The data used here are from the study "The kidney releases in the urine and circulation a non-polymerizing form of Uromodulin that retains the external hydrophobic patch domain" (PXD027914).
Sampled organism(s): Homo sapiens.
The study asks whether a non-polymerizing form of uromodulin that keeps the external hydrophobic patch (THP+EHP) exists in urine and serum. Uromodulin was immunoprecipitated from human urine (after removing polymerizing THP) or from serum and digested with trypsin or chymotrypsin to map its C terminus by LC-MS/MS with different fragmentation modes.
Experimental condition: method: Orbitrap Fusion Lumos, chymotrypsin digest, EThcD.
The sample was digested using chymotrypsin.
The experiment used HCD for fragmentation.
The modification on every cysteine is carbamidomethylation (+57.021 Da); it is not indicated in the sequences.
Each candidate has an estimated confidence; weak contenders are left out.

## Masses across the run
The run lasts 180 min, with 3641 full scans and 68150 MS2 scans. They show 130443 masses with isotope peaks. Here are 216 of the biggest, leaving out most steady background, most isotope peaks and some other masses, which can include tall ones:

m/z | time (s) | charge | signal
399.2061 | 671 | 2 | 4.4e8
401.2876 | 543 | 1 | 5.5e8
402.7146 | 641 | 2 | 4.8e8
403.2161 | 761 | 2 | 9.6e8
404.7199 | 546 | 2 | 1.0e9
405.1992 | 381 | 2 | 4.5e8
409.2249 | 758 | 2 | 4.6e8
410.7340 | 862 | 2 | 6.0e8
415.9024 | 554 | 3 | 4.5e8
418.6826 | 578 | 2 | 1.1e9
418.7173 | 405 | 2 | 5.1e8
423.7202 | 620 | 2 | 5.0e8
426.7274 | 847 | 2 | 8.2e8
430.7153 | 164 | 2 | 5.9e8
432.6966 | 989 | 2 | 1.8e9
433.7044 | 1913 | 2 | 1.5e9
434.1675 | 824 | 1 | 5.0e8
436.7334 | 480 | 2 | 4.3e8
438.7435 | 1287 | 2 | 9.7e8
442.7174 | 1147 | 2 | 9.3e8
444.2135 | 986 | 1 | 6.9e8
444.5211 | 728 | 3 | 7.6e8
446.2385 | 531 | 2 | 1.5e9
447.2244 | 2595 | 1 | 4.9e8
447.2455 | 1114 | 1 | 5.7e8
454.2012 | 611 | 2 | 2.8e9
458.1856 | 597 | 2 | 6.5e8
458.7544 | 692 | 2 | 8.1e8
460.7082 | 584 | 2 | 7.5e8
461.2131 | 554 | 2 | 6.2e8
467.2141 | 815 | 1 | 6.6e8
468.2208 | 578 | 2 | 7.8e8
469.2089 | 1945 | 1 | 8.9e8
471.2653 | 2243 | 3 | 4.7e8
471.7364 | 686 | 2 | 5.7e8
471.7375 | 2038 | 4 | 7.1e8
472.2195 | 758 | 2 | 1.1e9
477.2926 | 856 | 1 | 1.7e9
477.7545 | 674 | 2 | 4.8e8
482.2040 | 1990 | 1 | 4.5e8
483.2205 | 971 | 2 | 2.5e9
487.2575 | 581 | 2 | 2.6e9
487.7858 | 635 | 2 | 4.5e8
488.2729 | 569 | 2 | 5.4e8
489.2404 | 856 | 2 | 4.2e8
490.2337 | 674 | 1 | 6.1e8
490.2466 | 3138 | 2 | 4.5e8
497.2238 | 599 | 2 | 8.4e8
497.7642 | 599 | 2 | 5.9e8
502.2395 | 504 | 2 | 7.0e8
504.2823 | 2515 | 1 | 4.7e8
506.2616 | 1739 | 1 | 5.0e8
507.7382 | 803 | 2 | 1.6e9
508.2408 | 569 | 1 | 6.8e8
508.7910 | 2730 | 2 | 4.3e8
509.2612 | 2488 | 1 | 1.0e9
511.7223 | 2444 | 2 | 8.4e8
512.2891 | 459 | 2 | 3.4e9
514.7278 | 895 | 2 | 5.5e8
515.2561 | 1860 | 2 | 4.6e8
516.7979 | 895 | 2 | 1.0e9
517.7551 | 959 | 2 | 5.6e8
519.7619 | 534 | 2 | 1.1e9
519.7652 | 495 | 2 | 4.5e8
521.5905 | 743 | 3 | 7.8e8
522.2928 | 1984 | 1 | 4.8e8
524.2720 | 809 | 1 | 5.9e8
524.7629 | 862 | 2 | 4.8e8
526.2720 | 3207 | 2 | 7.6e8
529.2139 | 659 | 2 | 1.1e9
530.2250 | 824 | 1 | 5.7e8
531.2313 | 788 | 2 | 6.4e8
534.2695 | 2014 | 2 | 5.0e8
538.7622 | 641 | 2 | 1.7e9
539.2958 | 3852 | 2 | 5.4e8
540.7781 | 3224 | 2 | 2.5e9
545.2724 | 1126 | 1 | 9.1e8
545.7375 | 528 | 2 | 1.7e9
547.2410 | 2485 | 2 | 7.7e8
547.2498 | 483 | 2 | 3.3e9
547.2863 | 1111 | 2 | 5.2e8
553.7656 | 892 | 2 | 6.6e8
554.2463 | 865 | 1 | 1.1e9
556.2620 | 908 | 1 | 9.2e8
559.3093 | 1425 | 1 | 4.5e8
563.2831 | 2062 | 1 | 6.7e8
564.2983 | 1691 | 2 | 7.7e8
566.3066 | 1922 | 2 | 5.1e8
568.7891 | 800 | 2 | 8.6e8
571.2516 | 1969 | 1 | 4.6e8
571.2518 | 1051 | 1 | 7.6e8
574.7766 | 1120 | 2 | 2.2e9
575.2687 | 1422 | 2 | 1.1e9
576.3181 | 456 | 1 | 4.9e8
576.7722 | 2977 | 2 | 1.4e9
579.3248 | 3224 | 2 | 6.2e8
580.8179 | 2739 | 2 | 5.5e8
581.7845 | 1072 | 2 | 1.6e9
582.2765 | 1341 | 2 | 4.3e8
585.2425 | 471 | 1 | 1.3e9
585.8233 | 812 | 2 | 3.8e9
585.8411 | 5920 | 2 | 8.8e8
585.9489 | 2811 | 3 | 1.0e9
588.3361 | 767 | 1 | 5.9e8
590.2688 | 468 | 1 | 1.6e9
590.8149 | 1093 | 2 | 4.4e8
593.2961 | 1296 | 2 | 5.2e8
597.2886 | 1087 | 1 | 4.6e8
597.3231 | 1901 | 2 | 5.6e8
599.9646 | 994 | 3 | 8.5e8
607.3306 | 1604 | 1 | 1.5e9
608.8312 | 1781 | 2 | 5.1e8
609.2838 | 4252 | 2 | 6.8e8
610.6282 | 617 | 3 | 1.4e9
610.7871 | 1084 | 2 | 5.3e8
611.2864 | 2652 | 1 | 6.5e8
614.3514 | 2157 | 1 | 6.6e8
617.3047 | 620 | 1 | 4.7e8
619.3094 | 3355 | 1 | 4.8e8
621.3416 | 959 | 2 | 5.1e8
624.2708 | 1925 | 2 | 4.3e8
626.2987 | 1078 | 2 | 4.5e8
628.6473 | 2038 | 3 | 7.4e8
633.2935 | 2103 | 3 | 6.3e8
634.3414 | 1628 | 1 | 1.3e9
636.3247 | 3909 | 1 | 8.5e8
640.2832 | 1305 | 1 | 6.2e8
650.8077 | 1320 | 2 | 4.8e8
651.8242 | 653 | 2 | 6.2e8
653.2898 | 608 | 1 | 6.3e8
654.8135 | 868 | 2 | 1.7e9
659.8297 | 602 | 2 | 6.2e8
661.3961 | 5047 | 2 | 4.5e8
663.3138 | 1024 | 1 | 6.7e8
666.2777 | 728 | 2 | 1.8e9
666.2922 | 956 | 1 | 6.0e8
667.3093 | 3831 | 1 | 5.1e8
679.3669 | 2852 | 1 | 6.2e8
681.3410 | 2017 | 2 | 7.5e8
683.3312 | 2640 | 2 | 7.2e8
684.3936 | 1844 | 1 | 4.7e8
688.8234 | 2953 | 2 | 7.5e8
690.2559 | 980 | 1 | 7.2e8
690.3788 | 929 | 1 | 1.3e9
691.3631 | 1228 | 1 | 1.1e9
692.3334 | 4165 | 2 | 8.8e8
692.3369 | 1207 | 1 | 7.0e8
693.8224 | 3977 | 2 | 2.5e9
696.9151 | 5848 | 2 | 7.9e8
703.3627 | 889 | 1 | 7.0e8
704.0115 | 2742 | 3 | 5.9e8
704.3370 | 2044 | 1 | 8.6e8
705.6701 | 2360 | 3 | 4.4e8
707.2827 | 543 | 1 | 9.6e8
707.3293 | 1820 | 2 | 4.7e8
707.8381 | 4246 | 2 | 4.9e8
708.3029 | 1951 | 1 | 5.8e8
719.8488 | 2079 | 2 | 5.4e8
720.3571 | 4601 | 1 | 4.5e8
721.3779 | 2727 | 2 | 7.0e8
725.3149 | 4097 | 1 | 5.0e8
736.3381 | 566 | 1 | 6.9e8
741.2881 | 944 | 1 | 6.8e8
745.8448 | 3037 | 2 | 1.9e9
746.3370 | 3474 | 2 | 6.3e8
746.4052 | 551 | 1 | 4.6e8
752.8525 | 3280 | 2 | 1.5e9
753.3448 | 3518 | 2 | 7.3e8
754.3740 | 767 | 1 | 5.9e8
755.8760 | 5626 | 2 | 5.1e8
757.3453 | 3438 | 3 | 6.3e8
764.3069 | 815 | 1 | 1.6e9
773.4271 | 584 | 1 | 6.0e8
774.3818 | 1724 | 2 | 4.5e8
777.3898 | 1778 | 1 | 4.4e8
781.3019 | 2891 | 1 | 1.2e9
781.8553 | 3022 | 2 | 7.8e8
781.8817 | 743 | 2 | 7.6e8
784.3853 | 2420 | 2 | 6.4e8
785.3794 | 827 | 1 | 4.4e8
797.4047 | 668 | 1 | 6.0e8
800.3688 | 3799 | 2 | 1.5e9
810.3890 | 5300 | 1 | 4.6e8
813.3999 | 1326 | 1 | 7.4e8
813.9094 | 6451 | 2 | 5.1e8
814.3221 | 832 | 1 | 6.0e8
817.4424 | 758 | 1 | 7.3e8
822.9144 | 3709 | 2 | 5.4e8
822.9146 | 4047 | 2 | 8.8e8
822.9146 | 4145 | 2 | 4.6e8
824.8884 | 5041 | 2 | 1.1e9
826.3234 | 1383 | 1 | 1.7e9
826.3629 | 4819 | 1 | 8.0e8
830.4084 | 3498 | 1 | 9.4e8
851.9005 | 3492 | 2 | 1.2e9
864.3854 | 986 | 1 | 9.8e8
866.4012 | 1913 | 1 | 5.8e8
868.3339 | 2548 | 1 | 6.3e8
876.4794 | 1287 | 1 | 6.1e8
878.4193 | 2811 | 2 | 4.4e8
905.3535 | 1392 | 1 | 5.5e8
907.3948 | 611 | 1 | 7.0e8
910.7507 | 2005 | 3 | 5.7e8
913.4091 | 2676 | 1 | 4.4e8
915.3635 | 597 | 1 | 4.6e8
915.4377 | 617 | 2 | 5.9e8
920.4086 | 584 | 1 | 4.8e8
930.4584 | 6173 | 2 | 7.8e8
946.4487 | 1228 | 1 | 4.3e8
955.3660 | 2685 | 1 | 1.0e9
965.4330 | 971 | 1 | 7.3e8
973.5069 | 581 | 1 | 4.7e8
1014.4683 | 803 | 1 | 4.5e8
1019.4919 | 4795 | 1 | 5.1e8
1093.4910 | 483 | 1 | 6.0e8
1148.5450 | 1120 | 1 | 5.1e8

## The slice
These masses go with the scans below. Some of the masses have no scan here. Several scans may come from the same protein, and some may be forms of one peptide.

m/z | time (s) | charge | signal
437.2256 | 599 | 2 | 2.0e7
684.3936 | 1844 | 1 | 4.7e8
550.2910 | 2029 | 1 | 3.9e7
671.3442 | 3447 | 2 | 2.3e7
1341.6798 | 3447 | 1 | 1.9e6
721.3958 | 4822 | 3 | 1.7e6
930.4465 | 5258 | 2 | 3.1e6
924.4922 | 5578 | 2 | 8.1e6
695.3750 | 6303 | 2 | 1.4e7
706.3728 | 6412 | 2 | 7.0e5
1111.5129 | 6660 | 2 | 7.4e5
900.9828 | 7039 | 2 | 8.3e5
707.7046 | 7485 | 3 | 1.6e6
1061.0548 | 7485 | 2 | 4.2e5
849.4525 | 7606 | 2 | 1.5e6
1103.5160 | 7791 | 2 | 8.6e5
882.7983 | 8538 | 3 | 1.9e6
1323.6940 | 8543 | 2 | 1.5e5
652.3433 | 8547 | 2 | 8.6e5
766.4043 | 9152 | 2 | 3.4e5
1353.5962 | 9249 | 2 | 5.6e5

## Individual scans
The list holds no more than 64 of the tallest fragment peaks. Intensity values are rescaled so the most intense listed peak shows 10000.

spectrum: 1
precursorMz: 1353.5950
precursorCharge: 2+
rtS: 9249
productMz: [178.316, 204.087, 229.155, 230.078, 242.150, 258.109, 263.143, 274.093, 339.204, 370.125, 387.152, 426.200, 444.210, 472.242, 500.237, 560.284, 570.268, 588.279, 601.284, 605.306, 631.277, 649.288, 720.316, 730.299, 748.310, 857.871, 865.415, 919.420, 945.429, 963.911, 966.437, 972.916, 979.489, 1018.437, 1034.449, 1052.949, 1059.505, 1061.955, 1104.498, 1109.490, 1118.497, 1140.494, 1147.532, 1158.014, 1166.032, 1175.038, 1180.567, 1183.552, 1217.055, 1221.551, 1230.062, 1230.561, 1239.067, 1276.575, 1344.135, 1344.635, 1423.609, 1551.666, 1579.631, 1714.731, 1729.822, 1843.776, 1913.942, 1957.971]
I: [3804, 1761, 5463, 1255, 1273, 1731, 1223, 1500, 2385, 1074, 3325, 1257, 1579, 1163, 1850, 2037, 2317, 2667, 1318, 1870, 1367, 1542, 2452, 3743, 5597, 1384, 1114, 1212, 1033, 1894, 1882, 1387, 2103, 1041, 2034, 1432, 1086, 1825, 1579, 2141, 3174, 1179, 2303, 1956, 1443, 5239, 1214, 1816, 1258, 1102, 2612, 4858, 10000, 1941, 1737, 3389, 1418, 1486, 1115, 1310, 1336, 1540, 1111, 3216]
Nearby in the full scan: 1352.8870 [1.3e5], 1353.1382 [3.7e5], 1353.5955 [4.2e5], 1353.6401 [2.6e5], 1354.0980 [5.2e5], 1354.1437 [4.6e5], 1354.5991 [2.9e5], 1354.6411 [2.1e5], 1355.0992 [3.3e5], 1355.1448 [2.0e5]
Peak assignments: no ion series assigned
Peptide call: none found

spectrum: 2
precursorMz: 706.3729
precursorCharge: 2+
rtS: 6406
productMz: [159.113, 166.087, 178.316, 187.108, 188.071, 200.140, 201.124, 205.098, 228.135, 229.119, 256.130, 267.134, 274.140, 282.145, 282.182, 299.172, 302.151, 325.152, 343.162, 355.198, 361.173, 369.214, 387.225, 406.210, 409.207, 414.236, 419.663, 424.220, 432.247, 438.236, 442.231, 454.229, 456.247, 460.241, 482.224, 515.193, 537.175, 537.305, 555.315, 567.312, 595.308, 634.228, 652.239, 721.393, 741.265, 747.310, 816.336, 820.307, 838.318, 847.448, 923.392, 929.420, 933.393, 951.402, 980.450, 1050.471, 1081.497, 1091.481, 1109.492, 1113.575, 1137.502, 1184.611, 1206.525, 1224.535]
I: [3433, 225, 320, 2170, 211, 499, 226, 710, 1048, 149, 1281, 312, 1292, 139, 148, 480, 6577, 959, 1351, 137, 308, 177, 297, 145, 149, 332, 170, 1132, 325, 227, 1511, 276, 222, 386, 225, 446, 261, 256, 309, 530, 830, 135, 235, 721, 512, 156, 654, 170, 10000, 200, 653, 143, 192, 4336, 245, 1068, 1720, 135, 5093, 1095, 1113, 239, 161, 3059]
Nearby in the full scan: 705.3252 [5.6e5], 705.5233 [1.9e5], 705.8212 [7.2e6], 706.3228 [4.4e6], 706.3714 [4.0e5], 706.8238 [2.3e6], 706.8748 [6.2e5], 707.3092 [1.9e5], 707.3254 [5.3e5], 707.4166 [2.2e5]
Peak assignments: y10 (1113.58), b2 (228.14), y6 (721.39), a2 (200.14), b3 (299.17), y2 (267.13), y11 (1184.61), y1 (166.09), b3-NH3 (282.15)
Peptide call: NLAPGTHPPFITF, less likely, 15%; alternatively NLAPGTHPPFLTF, less likely, 15%; alternatively something else, more likely than not, 70%
These differ only by I and L, which have the same mass.
Protein: Chloride intracellular channel protein 4 (CLIC4, Q9Y696) (or a close relative), if the peptide is right

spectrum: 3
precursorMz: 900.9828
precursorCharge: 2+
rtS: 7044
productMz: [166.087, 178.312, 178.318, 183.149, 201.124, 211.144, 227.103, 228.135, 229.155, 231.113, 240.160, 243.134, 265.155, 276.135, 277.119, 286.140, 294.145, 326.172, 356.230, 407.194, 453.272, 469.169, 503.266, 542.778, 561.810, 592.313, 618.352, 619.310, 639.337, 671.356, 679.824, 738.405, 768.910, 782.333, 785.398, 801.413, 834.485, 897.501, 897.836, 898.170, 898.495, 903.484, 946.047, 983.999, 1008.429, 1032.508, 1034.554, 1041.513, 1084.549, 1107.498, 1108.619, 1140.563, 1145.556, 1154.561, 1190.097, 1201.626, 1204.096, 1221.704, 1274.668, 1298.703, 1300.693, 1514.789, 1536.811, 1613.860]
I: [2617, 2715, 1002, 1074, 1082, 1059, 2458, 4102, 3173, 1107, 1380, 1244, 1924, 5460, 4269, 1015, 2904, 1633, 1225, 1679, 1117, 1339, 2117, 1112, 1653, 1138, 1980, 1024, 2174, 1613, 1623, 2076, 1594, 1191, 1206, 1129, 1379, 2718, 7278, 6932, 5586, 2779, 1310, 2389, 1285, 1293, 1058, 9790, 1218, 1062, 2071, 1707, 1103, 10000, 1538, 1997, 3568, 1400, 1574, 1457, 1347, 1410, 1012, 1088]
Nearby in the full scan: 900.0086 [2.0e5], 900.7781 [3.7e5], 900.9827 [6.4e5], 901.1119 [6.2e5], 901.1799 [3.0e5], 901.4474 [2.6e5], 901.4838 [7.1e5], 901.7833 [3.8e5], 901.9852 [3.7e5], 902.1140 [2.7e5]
Peak assignments: b2 (228.14), y8 (903.48), y1 (166.09), int. PILEGE (639.34), b4 (503.27), b10 (1108.62), y2 (265.16), b14²⁺ (768.91), y12 (1298.70), b11 (1221.70), b8-CH4SO (834.49), b3 (356.23), b7 (785.40), int. PILE (453.27), int. GEV (286.14), b14 (1536.81)
Peptide call: VQKM[Oxidation]PGQLPILEGEVF, almost certain, 99%
Protein: Nucleoside diphosphate phosphatase ENTPD5 (ENTPD5, O75356)

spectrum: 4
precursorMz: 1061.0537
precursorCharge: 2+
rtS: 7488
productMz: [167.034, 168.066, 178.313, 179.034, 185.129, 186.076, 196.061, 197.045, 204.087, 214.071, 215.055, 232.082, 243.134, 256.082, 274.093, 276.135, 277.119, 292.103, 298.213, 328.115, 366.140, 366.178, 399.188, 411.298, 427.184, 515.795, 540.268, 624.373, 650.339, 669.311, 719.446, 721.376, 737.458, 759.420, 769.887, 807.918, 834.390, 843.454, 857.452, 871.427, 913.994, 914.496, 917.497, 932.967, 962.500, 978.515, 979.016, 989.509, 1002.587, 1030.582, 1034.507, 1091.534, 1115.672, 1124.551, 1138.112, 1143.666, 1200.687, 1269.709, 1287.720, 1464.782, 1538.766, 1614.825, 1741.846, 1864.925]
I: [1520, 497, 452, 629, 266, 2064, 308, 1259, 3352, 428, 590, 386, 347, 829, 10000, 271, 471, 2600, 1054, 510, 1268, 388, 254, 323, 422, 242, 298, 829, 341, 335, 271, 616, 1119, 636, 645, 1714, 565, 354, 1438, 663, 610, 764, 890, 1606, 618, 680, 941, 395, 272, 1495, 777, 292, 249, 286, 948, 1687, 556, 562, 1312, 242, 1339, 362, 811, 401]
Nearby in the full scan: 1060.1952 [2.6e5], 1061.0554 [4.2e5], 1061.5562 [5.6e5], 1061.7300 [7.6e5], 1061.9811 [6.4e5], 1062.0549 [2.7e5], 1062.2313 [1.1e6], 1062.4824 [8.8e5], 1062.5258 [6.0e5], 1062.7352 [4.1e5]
Peak assignments: b15²⁺ (807.92), b10 (1143.67), b9 (1030.58), b16²⁺ (857.45), b12 (1287.72), b18²⁺ iso1 (979.02), b8 (917.50), b17²⁺ iso1 (914.50), b18²⁺ (978.52), b6 (721.38), b17²⁺ (913.99), y7 (834.39), b12-H2O (1269.71), b11 (1200.69), int. PDD (328.12), y2-H2O (277.12), int. PDDV (427.18), b3 (366.18), b15 (1614.83), b5 (650.34), int. PDDVLE (669.31), int. PDDVL (540.27), y10 (1091.53), a9 (1002.59), a10 (1115.67), b9²⁺ (515.80)
Peptide call: DIHQRAPVILGSPDDVLEF, almost certain, 99%
Protein: Fructose-1,6-bisphosphatase 1 (FBP1, P09467)

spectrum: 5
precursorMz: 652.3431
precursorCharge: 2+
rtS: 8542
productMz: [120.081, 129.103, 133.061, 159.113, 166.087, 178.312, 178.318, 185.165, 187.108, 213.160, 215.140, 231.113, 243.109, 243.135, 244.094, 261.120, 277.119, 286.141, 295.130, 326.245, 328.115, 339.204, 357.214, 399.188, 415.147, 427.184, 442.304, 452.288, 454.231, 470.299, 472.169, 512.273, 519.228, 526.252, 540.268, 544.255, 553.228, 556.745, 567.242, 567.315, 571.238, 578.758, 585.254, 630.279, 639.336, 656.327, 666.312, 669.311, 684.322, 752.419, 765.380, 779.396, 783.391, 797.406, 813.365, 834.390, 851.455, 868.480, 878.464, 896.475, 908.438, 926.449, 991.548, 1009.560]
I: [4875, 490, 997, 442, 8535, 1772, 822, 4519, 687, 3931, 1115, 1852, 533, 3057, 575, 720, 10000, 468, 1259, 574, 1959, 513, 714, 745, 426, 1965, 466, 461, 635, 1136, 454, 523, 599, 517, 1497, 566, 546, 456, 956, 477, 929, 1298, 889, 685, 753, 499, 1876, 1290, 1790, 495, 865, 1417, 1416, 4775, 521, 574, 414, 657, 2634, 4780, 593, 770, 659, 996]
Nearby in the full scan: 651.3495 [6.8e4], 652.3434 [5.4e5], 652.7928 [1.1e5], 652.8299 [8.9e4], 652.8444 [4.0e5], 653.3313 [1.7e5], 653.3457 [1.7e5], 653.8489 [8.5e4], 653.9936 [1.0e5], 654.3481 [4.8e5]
Relative to scan 4, the neutral mass is about 817.42 Da lighter. The peaks in common include scan 4's y7. Shifted by that mass: that scan's b9 to 213.16 (b2 here), b10 to 326.25 (b3 here), b12 to 470.30 (b5 here), b15 to 797.41 (b8 here).
Peak assignments: y2-H2O (277.12), y1 (166.09), Imm-F (120.08), b9 (896.48), b8 (797.41), a2 (185.17), b2 (213.16), int. LE (243.14), b9-H2O (878.46), int. PDDV (427.18), int. PDD (328.12), int. PDDVL (540.27), b8-H2O (779.40), int. PDDVLE (669.31), y2 (295.13), b5 (470.30), int. LE-CO (215.14), b10 (1009.56), b10-H2O (991.55), a9 (868.48), b3 (326.25), y7 (834.39), a5 (442.30), b5-H2O (452.29), int. SPDD (415.15)
Peptide call: VILGSPDDVLEF, almost certain, 99%
Protein: Fructose-1,6-bisphosphatase 1 (FBP1, P09467)

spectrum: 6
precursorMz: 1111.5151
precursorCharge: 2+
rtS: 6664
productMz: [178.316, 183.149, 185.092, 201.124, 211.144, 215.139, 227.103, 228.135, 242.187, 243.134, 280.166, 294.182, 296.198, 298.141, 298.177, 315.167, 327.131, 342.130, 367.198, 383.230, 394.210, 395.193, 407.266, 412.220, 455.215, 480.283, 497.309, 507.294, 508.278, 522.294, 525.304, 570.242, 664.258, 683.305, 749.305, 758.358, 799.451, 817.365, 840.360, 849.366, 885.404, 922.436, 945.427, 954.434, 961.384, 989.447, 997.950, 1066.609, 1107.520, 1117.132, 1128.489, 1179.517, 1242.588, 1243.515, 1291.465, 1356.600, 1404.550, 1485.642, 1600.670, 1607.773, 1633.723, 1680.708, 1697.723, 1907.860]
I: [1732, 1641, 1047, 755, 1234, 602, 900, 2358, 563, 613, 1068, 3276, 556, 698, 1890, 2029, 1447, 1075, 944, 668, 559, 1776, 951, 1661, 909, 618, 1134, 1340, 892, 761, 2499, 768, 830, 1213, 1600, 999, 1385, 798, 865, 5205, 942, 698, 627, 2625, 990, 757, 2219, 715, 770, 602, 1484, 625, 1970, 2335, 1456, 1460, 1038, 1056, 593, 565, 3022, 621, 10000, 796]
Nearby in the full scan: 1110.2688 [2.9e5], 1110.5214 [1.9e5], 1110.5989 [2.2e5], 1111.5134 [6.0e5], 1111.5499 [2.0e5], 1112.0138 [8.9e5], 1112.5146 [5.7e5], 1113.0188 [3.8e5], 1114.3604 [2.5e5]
Peak assignments: y14 (1697.72), y14²⁺ (849.37), y2 (294.18), y14-CH4SO (1633.72), y16²⁺ (954.43), b5 (525.30), b2 (228.14), y10 (1243.52), y17²⁺ (997.95), b3 (315.17), int. SPL (298.18), b4-NH3 (395.19), b4 (412.22), int. PL-CO (183.15), y9 (1128.49), y11 (1356.60), b5-H2O (507.29), int. PL (211.14), a5 (497.31), int. PDE (342.13), int. SPL-H2O (280.17), y12 (1485.64), int. SP (185.09), y3 (407.27), y7 (885.40), int. LPDE (455.22), b5-NH3 (508.28), y14-H2O²⁺ (840.36), y14-CH4SO²⁺ (817.37), y16 (1907.86), int. PDEID (570.24), y4 (522.29), b3-NH3 (298.14), y16-CH4SO²⁺ (922.44), y16-H2O²⁺ (945.43), y10-CH4SO (1179.52), y14-NH3 (1680.71), int. EI (243.13), int. EI-CO (215.14), y13 (1600.67), int. IK (242.19), b4-H2O (394.21)
Peptide call: LNSPLPDEIDENSM[Oxidation]EDIKF, almost certain, 99%
Protein: Chloride intracellular channel protein 4 (CLIC4, Q9Y696)

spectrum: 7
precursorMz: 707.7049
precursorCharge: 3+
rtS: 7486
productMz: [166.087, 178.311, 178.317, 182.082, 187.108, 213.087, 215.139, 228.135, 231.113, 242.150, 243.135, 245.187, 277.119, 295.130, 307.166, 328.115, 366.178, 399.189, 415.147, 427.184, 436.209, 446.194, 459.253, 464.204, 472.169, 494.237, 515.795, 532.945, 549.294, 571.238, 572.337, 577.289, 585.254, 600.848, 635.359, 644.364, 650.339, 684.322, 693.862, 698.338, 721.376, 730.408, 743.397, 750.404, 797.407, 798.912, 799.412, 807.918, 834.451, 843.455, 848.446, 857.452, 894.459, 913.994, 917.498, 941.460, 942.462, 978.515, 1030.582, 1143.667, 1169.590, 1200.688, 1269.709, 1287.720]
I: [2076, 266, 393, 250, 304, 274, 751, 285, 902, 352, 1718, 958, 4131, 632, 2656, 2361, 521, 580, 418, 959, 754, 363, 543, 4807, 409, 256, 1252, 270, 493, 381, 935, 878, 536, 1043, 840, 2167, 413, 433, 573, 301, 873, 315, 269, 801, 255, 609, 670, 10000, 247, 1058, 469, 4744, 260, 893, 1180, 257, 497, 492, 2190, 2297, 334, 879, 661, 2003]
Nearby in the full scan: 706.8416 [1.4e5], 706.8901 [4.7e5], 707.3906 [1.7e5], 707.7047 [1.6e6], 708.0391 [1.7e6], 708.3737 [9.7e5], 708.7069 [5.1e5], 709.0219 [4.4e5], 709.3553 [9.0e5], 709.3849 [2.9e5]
Same neutral mass as scan 4, at another charge and at about the same time. Recurring here: scan 4's b9²⁺, b10, b11, b12, b15²⁺, b16²⁺, b17²⁺ and b18²⁺.
Peak assignments: b15²⁺ (807.92), b16²⁺ (857.45), y2-H2O (277.12), int. PDD (328.12), b10 (1143.67), b9 (1030.58), b12²⁺ (644.36), y1 (166.09), b12 (1287.72), int. LE (243.14), b9²⁺ (515.80), b8 (917.50), b11²⁺ (600.85), int. PDDV (427.18), b10²⁺ (572.34), b17²⁺ (913.99), b11 (1200.69), b6 (721.38), b12-H2O²⁺ (635.36), b14²⁺ (750.40), int. LE-CO (215.14), b15-NH3²⁺ (799.41), b12-H2O (1269.71), y2 (295.13), b15-H2O²⁺ (798.91), b8²⁺ (459.25), b3 (366.18), b18²⁺ (978.52), b16-H2O²⁺ (848.45), int. SPDD (415.15), b5 (650.34), int. PD (213.09), b4 (494.24)
Peptide call: DIHQRAPVILGSPDDVLEF, almost certain, 99%
Protein: Fructose-1,6-bisphosphatase 1 (FBP1, P09467)

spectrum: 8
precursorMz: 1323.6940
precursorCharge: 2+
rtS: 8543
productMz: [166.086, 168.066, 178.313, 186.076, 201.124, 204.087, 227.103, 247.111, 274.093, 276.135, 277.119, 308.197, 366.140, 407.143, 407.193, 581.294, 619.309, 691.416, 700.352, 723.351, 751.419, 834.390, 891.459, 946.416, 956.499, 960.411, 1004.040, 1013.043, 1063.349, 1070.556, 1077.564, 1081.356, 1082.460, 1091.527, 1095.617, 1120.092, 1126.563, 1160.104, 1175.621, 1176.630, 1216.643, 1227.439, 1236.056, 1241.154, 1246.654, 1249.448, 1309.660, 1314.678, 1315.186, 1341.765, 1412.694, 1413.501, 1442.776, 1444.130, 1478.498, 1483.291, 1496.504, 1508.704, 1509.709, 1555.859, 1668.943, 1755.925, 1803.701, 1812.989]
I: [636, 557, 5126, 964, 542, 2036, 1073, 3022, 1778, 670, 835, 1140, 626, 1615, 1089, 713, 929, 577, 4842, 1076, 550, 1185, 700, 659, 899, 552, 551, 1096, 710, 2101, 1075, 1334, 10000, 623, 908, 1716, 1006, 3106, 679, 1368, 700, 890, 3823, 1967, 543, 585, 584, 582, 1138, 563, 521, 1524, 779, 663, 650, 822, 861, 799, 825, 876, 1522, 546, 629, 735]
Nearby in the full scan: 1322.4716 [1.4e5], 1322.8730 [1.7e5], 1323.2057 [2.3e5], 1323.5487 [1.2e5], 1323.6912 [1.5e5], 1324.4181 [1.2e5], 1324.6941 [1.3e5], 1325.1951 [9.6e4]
Compared with scan 7, the neutral mass is about 525.28 Da heavier. Recurring here: scan 7's y1. Moved by the same mass: that scan's b3 to 891.46 (b8 here), b5 to 1175.62 (b10 here), b6 to 1246.65 (b11 here), b8 to 1442.78 (b13 here), b9 to 1555.86 (b14 here).
Peak assignments: y21²⁺ (1160.10), b20²⁺ (1070.56), b23²⁺ (1241.15), b21²⁺ (1120.09), b15 (1668.94), b22²⁺ (1176.63), y7 (834.39), precursor-NH3²⁺ (1315.19), b19²⁺ (1013.04), b14 (1555.86), y2-H2O (277.12), b13 (1442.78), b17 (1812.99), b8 (891.46), y22²⁺ (1216.64), b10 (1175.62), y1 (166.09), y10 (1091.53), precursor-H2O²⁺ (1314.68), b19-H2O²⁺ (1004.04), y16 (1755.93), b11 (1246.65)
Peptide call: DVIPTDIHQRAPVILGSPDDVLEF, almost certain, 99%
Protein: Fructose-1,6-bisphosphatase 1 (FBP1, P09467)

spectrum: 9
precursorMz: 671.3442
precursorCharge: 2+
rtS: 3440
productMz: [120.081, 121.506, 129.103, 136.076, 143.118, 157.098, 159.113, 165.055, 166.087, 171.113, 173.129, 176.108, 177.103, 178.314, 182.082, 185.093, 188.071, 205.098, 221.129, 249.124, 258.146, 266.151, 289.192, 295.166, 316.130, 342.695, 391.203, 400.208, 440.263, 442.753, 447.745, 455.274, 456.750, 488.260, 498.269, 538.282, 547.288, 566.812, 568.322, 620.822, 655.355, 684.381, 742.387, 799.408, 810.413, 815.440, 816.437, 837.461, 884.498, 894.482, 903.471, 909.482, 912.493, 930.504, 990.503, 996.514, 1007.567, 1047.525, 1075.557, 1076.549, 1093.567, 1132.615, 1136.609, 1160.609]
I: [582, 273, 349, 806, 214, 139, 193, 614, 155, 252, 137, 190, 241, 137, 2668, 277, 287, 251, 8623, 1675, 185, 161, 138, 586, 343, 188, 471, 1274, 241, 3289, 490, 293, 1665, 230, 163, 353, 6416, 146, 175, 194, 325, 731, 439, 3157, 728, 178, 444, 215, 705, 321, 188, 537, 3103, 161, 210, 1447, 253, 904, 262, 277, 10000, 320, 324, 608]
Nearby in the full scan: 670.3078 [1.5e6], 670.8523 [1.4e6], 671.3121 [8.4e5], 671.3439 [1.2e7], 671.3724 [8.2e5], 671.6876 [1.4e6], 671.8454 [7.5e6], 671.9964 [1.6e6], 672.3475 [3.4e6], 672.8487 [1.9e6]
Peak assignments: y10 (1093.57), a2 (221.13), y10²⁺ (547.29), b7-NH3 (799.41), y1 (182.08), b2 (249.12), y9 (996.51), b7-NH3²⁺ (400.21), b10 (1047.53), Imm-Y (136.08), y7 (810.41), b11 (1160.61), y2 (295.17), Imm-F (120.08), y8 (909.48), b7 (816.44), y10-H2O²⁺ (538.28), int. PSVRQS (655.36), a11 (1132.62), int. PS (185.09), y10-NH3 (1076.55), y10-H2O (1075.56), int. GL (171.11), int. PSVR (440.26), int. GL-CO (143.12), b9 (990.50), y11²⁺ (620.82), b8 (903.47), int. SGL (258.15), int. PSVRQ (568.32), int. PS-CO (157.10)
Peptide call: TFPSVRQSSGLY, almost certain, 99%

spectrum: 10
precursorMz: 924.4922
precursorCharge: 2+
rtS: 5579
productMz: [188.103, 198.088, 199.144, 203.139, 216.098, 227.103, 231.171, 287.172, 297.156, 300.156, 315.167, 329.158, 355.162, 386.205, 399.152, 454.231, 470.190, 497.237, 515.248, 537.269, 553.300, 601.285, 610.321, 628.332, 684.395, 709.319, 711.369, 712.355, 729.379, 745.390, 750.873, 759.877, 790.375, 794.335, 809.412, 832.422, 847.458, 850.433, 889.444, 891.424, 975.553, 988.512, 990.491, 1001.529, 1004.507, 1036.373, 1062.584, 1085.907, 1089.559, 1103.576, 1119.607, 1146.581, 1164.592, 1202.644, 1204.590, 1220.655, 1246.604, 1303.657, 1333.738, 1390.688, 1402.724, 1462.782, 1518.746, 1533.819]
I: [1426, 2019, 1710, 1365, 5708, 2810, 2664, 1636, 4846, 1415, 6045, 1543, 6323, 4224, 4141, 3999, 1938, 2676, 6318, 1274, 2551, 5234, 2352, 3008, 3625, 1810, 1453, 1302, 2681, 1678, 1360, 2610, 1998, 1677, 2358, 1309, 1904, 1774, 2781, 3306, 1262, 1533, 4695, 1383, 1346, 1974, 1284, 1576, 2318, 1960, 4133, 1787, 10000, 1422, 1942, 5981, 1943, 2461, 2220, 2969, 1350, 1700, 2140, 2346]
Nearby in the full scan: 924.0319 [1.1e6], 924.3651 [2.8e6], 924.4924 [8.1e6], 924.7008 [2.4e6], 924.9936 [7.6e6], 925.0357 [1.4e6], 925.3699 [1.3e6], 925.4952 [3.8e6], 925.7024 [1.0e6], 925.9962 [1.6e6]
Peak assignments: b11 (1164.59), int. PEQ (355.16), b5 (515.25), b3 (315.17), y11 (1220.66), b2 (216.10), b3-H2O (297.16), b4 (386.21), y10 (1119.61), int. PEQV (454.23), y6 (684.40), b6 (628.33), b13 (1390.69), int. PE (227.10), b7 (729.38), b5-H2O (497.24), y2 (231.17), b14²⁺ (759.88), int. PEQVV (553.30), b15²⁺ (809.41), b6-H2O (610.32), y14 (1533.82), y12 (1333.74), b14 (1518.75), b2-H2O (198.09), y7 (847.46), b11-H2O (1146.58), b16-NH3²⁺ (850.43), int. VV (199.14), y13 (1462.78), a3 (287.17), b7-H2O (711.37), a2 (188.10), y11-H2O (1202.64), int. VAE (300.16), b10 (1001.53), b14-H2O²⁺ (750.87), b7-NH3 (712.36), y9 (1062.58), y8 (975.55)
Peptide call: NTVAEITGSKYPEQVVL, almost certain, 99%
Protein: Carboxypeptidase Q (CPQ, Q9Y646)

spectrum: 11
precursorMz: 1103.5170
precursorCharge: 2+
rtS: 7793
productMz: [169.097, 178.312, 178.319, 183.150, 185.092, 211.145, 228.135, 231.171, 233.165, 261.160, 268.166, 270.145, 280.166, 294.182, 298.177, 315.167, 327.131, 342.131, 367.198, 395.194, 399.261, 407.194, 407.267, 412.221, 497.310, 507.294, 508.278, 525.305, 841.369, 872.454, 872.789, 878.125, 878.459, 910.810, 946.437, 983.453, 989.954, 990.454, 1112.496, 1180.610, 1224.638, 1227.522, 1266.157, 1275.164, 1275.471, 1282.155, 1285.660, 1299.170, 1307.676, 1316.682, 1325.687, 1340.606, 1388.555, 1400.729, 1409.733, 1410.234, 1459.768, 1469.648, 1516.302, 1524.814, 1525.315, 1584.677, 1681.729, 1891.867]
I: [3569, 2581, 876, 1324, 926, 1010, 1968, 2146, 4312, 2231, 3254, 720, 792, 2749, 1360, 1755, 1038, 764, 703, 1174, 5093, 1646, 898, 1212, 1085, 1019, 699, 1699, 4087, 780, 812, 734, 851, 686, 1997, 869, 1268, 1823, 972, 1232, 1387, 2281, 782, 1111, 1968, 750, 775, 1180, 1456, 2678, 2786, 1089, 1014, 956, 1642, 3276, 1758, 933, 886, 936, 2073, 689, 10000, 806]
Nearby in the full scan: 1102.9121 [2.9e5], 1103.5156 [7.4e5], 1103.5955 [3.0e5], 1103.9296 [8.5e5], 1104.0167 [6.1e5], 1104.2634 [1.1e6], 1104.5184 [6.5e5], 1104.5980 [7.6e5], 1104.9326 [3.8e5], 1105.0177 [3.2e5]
Against scan 6, the neutral mass is about 16.00 Da lighter. Shared peaks include that scan's b2, b3, b4, b5, y2 and y3. Moved by the same mass: that scan's y9 to 1112.50, y10 to 1227.52, y11 to 1340.61, y12 to 1469.65, y13 to 1584.68.
Peak assignments: y14 (1681.73), y14²⁺ (841.37), y2 (294.18), y10 (1227.52), y16²⁺ (946.44), b2 (228.14), y17²⁺ iso1 (990.45), b3 (315.17), b5 (525.31), int. SPL (298.18), y17²⁺ (989.95), b4 (412.22), b4-NH3 (395.19), y11 (1340.61), a5 (497.31), b5-H2O (507.29), y9 (1112.50), y12 (1469.65), y3 (407.27), y8 (983.45), y16 (1891.87), int. SPL-H2O (280.17), int. PDE (342.13), b5-NH3 (508.28), y13 (1584.68)
Peptide call: LNSPLPDEIDENSMEDIKF, almost certain, 99%
Protein: Chloride intracellular channel protein 4 (CLIC4, Q9Y696)

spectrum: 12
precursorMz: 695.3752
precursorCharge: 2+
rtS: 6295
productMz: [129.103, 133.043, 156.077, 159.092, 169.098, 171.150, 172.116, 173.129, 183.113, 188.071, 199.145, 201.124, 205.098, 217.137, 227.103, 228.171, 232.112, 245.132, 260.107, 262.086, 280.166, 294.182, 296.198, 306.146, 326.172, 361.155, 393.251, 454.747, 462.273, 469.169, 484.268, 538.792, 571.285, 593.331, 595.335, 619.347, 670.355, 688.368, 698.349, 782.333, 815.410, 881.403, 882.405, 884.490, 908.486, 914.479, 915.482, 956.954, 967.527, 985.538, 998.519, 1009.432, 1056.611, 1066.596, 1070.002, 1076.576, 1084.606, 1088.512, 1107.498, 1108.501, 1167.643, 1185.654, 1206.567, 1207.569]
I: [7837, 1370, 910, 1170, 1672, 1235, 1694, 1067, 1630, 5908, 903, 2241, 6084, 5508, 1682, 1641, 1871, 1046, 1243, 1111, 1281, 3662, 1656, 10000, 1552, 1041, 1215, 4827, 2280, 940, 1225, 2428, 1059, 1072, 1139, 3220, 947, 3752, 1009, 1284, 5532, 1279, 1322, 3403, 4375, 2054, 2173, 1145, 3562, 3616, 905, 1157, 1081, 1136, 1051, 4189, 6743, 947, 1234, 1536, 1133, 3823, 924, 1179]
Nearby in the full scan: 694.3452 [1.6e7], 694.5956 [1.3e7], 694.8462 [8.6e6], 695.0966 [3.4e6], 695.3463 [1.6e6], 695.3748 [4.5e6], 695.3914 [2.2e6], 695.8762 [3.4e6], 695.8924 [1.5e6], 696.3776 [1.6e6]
Peak assignments: y2 (306.15), b10 (1084.61), y1 (205.10), b11 (1185.65), b6 (688.37), b9 (985.54), b9-H2O (967.53), b8 (884.49), b4 (462.27), b2-NH3 (169.10), int. EPV (326.17), b9-H2O²⁺ (484.27), Imm-W (159.09), b10-H2O (1066.60), b11-H2O (1167.64), a10 (1056.61), b11²⁺ (593.33), b6-H2O (670.36)
Peptide call: KGYLPEPVTVTW, almost certain, 99%

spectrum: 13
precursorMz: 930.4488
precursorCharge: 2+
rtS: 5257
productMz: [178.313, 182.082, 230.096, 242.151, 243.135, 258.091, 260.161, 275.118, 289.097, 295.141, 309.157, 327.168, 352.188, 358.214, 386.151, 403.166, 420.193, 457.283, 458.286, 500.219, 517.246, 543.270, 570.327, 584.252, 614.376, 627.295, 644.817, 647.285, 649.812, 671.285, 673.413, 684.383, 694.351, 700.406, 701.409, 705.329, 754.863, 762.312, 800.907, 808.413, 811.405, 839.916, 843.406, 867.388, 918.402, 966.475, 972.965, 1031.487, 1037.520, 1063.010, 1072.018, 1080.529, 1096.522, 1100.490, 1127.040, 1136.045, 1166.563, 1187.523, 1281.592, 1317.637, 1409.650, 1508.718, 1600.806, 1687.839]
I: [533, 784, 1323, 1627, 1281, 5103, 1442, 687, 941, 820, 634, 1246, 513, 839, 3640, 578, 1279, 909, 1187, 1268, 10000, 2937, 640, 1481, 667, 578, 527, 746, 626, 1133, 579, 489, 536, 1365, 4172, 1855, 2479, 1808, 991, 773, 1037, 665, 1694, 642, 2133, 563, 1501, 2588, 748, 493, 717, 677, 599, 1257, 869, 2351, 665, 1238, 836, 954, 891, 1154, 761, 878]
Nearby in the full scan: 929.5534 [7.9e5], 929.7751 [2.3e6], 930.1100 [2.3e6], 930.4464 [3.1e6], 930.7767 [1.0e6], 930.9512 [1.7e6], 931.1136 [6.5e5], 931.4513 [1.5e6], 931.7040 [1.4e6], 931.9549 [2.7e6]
Peak assignments: b4 (543.27), b14²⁺ (754.86), b13²⁺ (705.33), int. PAGT (327.17), b14 (1508.72), b15²⁺ (811.41), y13 (1317.64), b13 (1409.65), b12 (1281.59), y1 (182.08), b7 (808.41), b10 (1037.52), b16²⁺ (839.92), b11 (1166.56), b9 (966.48), y3 (352.19)
Peptide call: ARWEPPAGTAEDQVLGY, almost certain, 99%
Protein: Receptor-type tyrosine-protein phosphatase S (PTPRS, Q13332)

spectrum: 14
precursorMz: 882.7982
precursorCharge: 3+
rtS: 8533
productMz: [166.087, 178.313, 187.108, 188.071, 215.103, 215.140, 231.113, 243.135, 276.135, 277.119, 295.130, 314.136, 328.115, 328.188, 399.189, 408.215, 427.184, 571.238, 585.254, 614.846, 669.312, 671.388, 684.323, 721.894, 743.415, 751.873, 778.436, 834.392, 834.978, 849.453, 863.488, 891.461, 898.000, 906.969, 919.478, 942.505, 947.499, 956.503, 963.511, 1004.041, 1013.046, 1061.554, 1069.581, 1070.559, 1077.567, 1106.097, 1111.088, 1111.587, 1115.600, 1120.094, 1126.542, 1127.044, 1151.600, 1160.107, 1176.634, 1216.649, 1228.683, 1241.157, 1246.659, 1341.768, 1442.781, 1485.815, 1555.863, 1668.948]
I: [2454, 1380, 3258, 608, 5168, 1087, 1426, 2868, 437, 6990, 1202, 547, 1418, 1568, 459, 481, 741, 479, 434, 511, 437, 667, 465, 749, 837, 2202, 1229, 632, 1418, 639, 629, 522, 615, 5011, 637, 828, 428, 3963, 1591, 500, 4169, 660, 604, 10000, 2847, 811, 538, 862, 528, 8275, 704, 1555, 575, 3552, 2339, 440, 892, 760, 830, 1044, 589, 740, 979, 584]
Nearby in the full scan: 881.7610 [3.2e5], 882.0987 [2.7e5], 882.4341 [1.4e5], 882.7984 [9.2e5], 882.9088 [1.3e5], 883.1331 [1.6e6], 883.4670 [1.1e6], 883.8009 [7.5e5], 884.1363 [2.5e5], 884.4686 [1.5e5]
The same neutral mass as scan 8, in a different charge state and at about the same time. Recurring here: that scan's b20²⁺, b21²⁺, b22²⁺, b23²⁺, y1, y7, y21²⁺ and y22²⁺.
Peak assignments: b20²⁺ (1070.56), b21²⁺ (1120.09), y2-H2O (277.12), b2 (215.10), b19²⁺ (1013.05), y21²⁺ (1160.11), a2 (187.11), int. LE (243.14), y1 (166.09), b22²⁺ (1176.63), b3 (328.19), int. PDD (328.12), b15²⁺ (834.98), b14²⁺ (778.44), y2 (295.13), int. LE-CO (215.14), b14 (1555.86), y20²⁺ (1111.59), b11 (1246.66), b23²⁺ (1241.16), b13²⁺ (721.89), int. PDDV (427.18), b20-H2O²⁺ (1061.55), y7 (834.39), b16²⁺ (863.49), b17-H2O²⁺ (898.00), b13 (1442.78), b15 (1668.95), y21-NH3²⁺ (1151.60), int. PTD (314.14), b21-H2O²⁺ (1111.09), b8 (891.46), b19-H2O²⁺ (1004.04), y3 (408.22), y22²⁺ (1216.65), int. PDDVLE (669.31)
Peptide call: DVIPTDIHQRAPVILGSPDDVLEF, almost certain, 99%
Protein: Fructose-1,6-bisphosphatase 1 (FBP1, P09467)

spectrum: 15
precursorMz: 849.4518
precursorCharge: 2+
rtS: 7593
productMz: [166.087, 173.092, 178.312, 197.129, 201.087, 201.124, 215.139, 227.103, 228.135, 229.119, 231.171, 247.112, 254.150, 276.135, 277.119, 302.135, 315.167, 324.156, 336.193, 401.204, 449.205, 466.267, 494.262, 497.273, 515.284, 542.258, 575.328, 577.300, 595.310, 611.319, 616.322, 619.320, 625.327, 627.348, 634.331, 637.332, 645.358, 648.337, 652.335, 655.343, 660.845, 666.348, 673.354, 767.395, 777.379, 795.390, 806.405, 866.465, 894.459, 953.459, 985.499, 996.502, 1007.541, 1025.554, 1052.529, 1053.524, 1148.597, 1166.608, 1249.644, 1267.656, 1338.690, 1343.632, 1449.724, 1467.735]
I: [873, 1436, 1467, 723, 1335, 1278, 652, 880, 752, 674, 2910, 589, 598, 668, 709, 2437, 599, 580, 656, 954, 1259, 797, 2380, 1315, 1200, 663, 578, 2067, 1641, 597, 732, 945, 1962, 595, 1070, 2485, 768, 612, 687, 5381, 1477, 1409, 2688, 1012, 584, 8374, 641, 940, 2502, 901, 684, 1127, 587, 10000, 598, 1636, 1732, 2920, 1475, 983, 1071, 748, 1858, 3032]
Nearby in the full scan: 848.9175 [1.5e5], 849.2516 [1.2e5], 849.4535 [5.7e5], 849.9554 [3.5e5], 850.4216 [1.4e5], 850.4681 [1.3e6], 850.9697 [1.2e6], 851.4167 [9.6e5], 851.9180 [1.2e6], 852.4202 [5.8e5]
Peak assignments: y10 (1025.55), b8-H2O (655.34), b16 (1467.74), b13 (1166.61), y2 (231.17), b8 (673.35), int. TAE (302.14), int. PPEGI (494.26), b16-H2O (1449.72), b13-H2O (1148.60), int. PPEGIT (595.31), b12 (1053.52), b14-H2O (1249.64), int. TA (173.09), int. AE (201.09), b6-H2O (497.27), int. SI (201.12), b6 (515.28), b11 (996.50), b15 (1338.69), b14 (1267.66), int. EGIT (401.20), int. PE (227.10), a8 (645.36), b3 (228.14), int. IT-H2O (197.13), int. EV (229.12), int. IT (215.14), b4 (315.17), y10-H2O (1007.54), int. PPE (324.16)
Peptide call: GLGSSIGTPPEGITAEVL, almost certain, 99%
Protein: Carboxypeptidase Q (CPQ, Q9Y646)

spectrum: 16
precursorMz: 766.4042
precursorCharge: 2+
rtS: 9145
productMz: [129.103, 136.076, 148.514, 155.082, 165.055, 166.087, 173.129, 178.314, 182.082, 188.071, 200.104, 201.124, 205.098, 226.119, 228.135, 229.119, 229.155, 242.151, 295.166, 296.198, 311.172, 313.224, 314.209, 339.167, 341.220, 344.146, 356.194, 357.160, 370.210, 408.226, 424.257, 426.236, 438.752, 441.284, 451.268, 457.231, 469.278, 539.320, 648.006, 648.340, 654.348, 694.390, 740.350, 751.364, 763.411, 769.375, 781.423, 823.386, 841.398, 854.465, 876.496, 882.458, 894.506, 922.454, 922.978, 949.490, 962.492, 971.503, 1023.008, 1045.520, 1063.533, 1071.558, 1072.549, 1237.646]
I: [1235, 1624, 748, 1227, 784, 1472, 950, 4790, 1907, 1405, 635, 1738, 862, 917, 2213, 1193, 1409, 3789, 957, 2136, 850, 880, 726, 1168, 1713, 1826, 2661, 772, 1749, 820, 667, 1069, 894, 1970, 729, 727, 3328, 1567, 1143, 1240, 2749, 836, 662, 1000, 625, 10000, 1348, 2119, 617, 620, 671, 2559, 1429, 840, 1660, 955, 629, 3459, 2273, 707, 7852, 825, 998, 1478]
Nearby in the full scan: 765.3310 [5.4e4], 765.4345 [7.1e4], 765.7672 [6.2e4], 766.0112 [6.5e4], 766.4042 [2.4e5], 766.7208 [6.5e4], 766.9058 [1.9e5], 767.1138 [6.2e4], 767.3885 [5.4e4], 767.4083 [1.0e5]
Peak assignments: y10 (1063.53), b2 (242.15), b5 (469.28), int. QAGV (356.19), int. AGV (228.14), int. SLL-H2O (296.20), a5 (441.28), y1 (182.08), int. LDD (344.15), b4 (370.21), Imm-Y (136.08), int. PGASLL (539.32), b13 (1237.65), b10 (894.51), b9 (781.42), int. PGASL (426.24), y2 (295.17), int. PGA (226.12), int. GVPG (311.17), b8 (694.39), b5-H2O (451.27), int. LLDD (457.23), int. SLL (314.21), y10-H2O (1045.52), b10-H2O (876.50), b9-H2O (763.41)
Peptide call: IQAGVPGASLLDDLY, almost certain, 99%
Protein: Carboxypeptidase Q (CPQ, Q9Y646)

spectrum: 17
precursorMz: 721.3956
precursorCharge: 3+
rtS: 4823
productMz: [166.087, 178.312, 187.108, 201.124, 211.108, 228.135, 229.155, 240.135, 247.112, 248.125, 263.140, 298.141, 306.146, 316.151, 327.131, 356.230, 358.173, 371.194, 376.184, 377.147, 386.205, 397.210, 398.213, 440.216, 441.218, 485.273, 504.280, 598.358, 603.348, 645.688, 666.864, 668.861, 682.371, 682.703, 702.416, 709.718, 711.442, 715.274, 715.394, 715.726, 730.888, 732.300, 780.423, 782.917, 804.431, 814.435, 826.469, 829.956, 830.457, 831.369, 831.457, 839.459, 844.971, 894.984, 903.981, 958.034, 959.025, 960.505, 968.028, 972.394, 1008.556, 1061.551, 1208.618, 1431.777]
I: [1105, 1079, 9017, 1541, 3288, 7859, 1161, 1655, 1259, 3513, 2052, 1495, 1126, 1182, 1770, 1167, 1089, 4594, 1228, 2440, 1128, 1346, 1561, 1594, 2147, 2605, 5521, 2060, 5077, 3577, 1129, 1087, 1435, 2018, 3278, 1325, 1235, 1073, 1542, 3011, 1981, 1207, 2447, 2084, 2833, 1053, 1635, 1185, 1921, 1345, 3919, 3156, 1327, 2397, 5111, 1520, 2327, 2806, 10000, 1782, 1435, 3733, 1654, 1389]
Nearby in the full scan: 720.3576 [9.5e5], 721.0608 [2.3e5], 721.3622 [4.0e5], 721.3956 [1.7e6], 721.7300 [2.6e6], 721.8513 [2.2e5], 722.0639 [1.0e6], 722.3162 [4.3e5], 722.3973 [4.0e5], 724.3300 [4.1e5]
Peak assignments: y16²⁺ (968.03), b2 (228.14), y4 (504.28), y15²⁺ (903.98), y5 (603.35), y7 (831.46), y9 (1061.55), y16³⁺ (645.69), y2 (248.13), b2-NH3 (211.11), y6 (702.42), y14²⁺ (839.46), precursor-NH3³⁺ (715.73), y8 (960.51), b4 (485.27), b13²⁺ (780.42), y16-H2O²⁺ (959.03), y13²⁺ (782.92), b5 (598.36), b12²⁺ (730.89), y14-H2O²⁺ (830.46), y10 (1208.62), b7 (826.47), precursor-H2O³⁺ (715.39), b16²⁺ (958.03), b17²⁺ (1008.56), b6 (711.44), y3 (376.18), b14²⁺ (829.96), b3 (356.23), int. QKE (386.21), y3-H2O (358.17), y11²⁺ (668.86), y7-NH3 (814.44)
Peptide call: VQKEILDKFTEEVVKQTQ, almost certain, 99%
Protein: 4-trimethylaminobutyraldehyde dehydrogenase (ALDH9A1, P49189)

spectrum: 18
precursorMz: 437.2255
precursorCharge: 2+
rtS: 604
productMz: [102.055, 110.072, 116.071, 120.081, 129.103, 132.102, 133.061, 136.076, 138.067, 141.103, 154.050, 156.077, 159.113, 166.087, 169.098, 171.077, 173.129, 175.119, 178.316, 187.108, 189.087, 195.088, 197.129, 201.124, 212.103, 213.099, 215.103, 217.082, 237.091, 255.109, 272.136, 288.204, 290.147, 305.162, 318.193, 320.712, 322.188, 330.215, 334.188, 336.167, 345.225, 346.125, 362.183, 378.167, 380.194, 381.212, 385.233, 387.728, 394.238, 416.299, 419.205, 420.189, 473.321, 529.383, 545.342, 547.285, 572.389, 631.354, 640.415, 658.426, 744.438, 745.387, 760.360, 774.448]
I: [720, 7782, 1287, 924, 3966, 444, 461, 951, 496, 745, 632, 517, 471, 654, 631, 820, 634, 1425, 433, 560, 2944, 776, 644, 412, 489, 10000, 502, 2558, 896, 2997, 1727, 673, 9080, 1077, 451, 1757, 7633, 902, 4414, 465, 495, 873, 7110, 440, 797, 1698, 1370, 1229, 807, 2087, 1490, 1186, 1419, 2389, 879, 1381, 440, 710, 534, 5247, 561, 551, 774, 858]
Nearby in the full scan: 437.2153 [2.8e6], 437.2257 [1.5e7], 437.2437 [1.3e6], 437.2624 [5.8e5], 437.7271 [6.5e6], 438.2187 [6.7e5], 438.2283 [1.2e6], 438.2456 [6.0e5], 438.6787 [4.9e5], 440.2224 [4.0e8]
Peak assignments: y1 (175.12), y5 (547.29), y2 (288.20), y7 (745.39), y3 (345.23), b2-H2O (212.10)
Peptide call: QTPDSGLR, more likely than not, 80%; alternatively something else, less likely, 20%
Protein: Receptor-type tyrosine-protein phosphatase S (PTPRS, Q13332), if the peptide is right

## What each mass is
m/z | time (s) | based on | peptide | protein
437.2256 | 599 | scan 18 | QTPDSGLR (uncertain) | PTPRS, if the peptide is right
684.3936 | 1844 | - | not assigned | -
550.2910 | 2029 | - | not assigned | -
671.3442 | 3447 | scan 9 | TFPSVRQSSGLY | -
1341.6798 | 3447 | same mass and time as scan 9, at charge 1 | TFPSVRQSSGLY | -
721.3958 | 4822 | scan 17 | VQKEILDKFTEEVVKQTQ | ALDH9A1
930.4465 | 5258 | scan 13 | ARWEPPAGTAEDQVLGY | PTPRS
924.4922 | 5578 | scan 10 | NTVAEITGSKYPEQVVL | CPQ
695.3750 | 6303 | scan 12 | KGYLPEPVTVTW | -
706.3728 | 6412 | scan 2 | NLAPGTHPPFITF (only a guess) | CLIC4 (or a close relative), if the peptide is right
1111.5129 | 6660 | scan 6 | LNSPLPDEIDENSM[Oxidation]EDIKF | CLIC4
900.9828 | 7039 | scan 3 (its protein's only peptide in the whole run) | VQKM[Oxidation]PGQLPILEGEVF | ENTPD5 (rests on one peptide)
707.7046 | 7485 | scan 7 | DIHQRAPVILGSPDDVLEF | FBP1
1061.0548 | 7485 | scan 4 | DIHQRAPVILGSPDDVLEF | FBP1
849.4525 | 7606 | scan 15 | GLGSSIGTPPEGITAEVL | CPQ
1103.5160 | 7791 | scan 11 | LNSPLPDEIDENSMEDIKF | CLIC4
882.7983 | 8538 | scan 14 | DVIPTDIHQRAPVILGSPDDVLEF | FBP1
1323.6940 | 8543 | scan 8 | DVIPTDIHQRAPVILGSPDDVLEF | FBP1
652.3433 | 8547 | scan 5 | VILGSPDDVLEF | FBP1
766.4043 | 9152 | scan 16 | IQAGVPGASLLDDLY | CPQ
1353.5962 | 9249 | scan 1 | not assigned | -

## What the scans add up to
- Scans 4, 5, 7, 8 and 14: 3 peptides of Fructose-1,6-bisphosphatase 1 (FBP1, P09467). These scans cover residues 305-328 of its 338 residues.
- Scans 10, 15 and 16: 3 peptides of Carboxypeptidase Q (CPQ, Q9Y646). These scans cover residues 134-151, 270-286 and 413-427 of its 472 residues.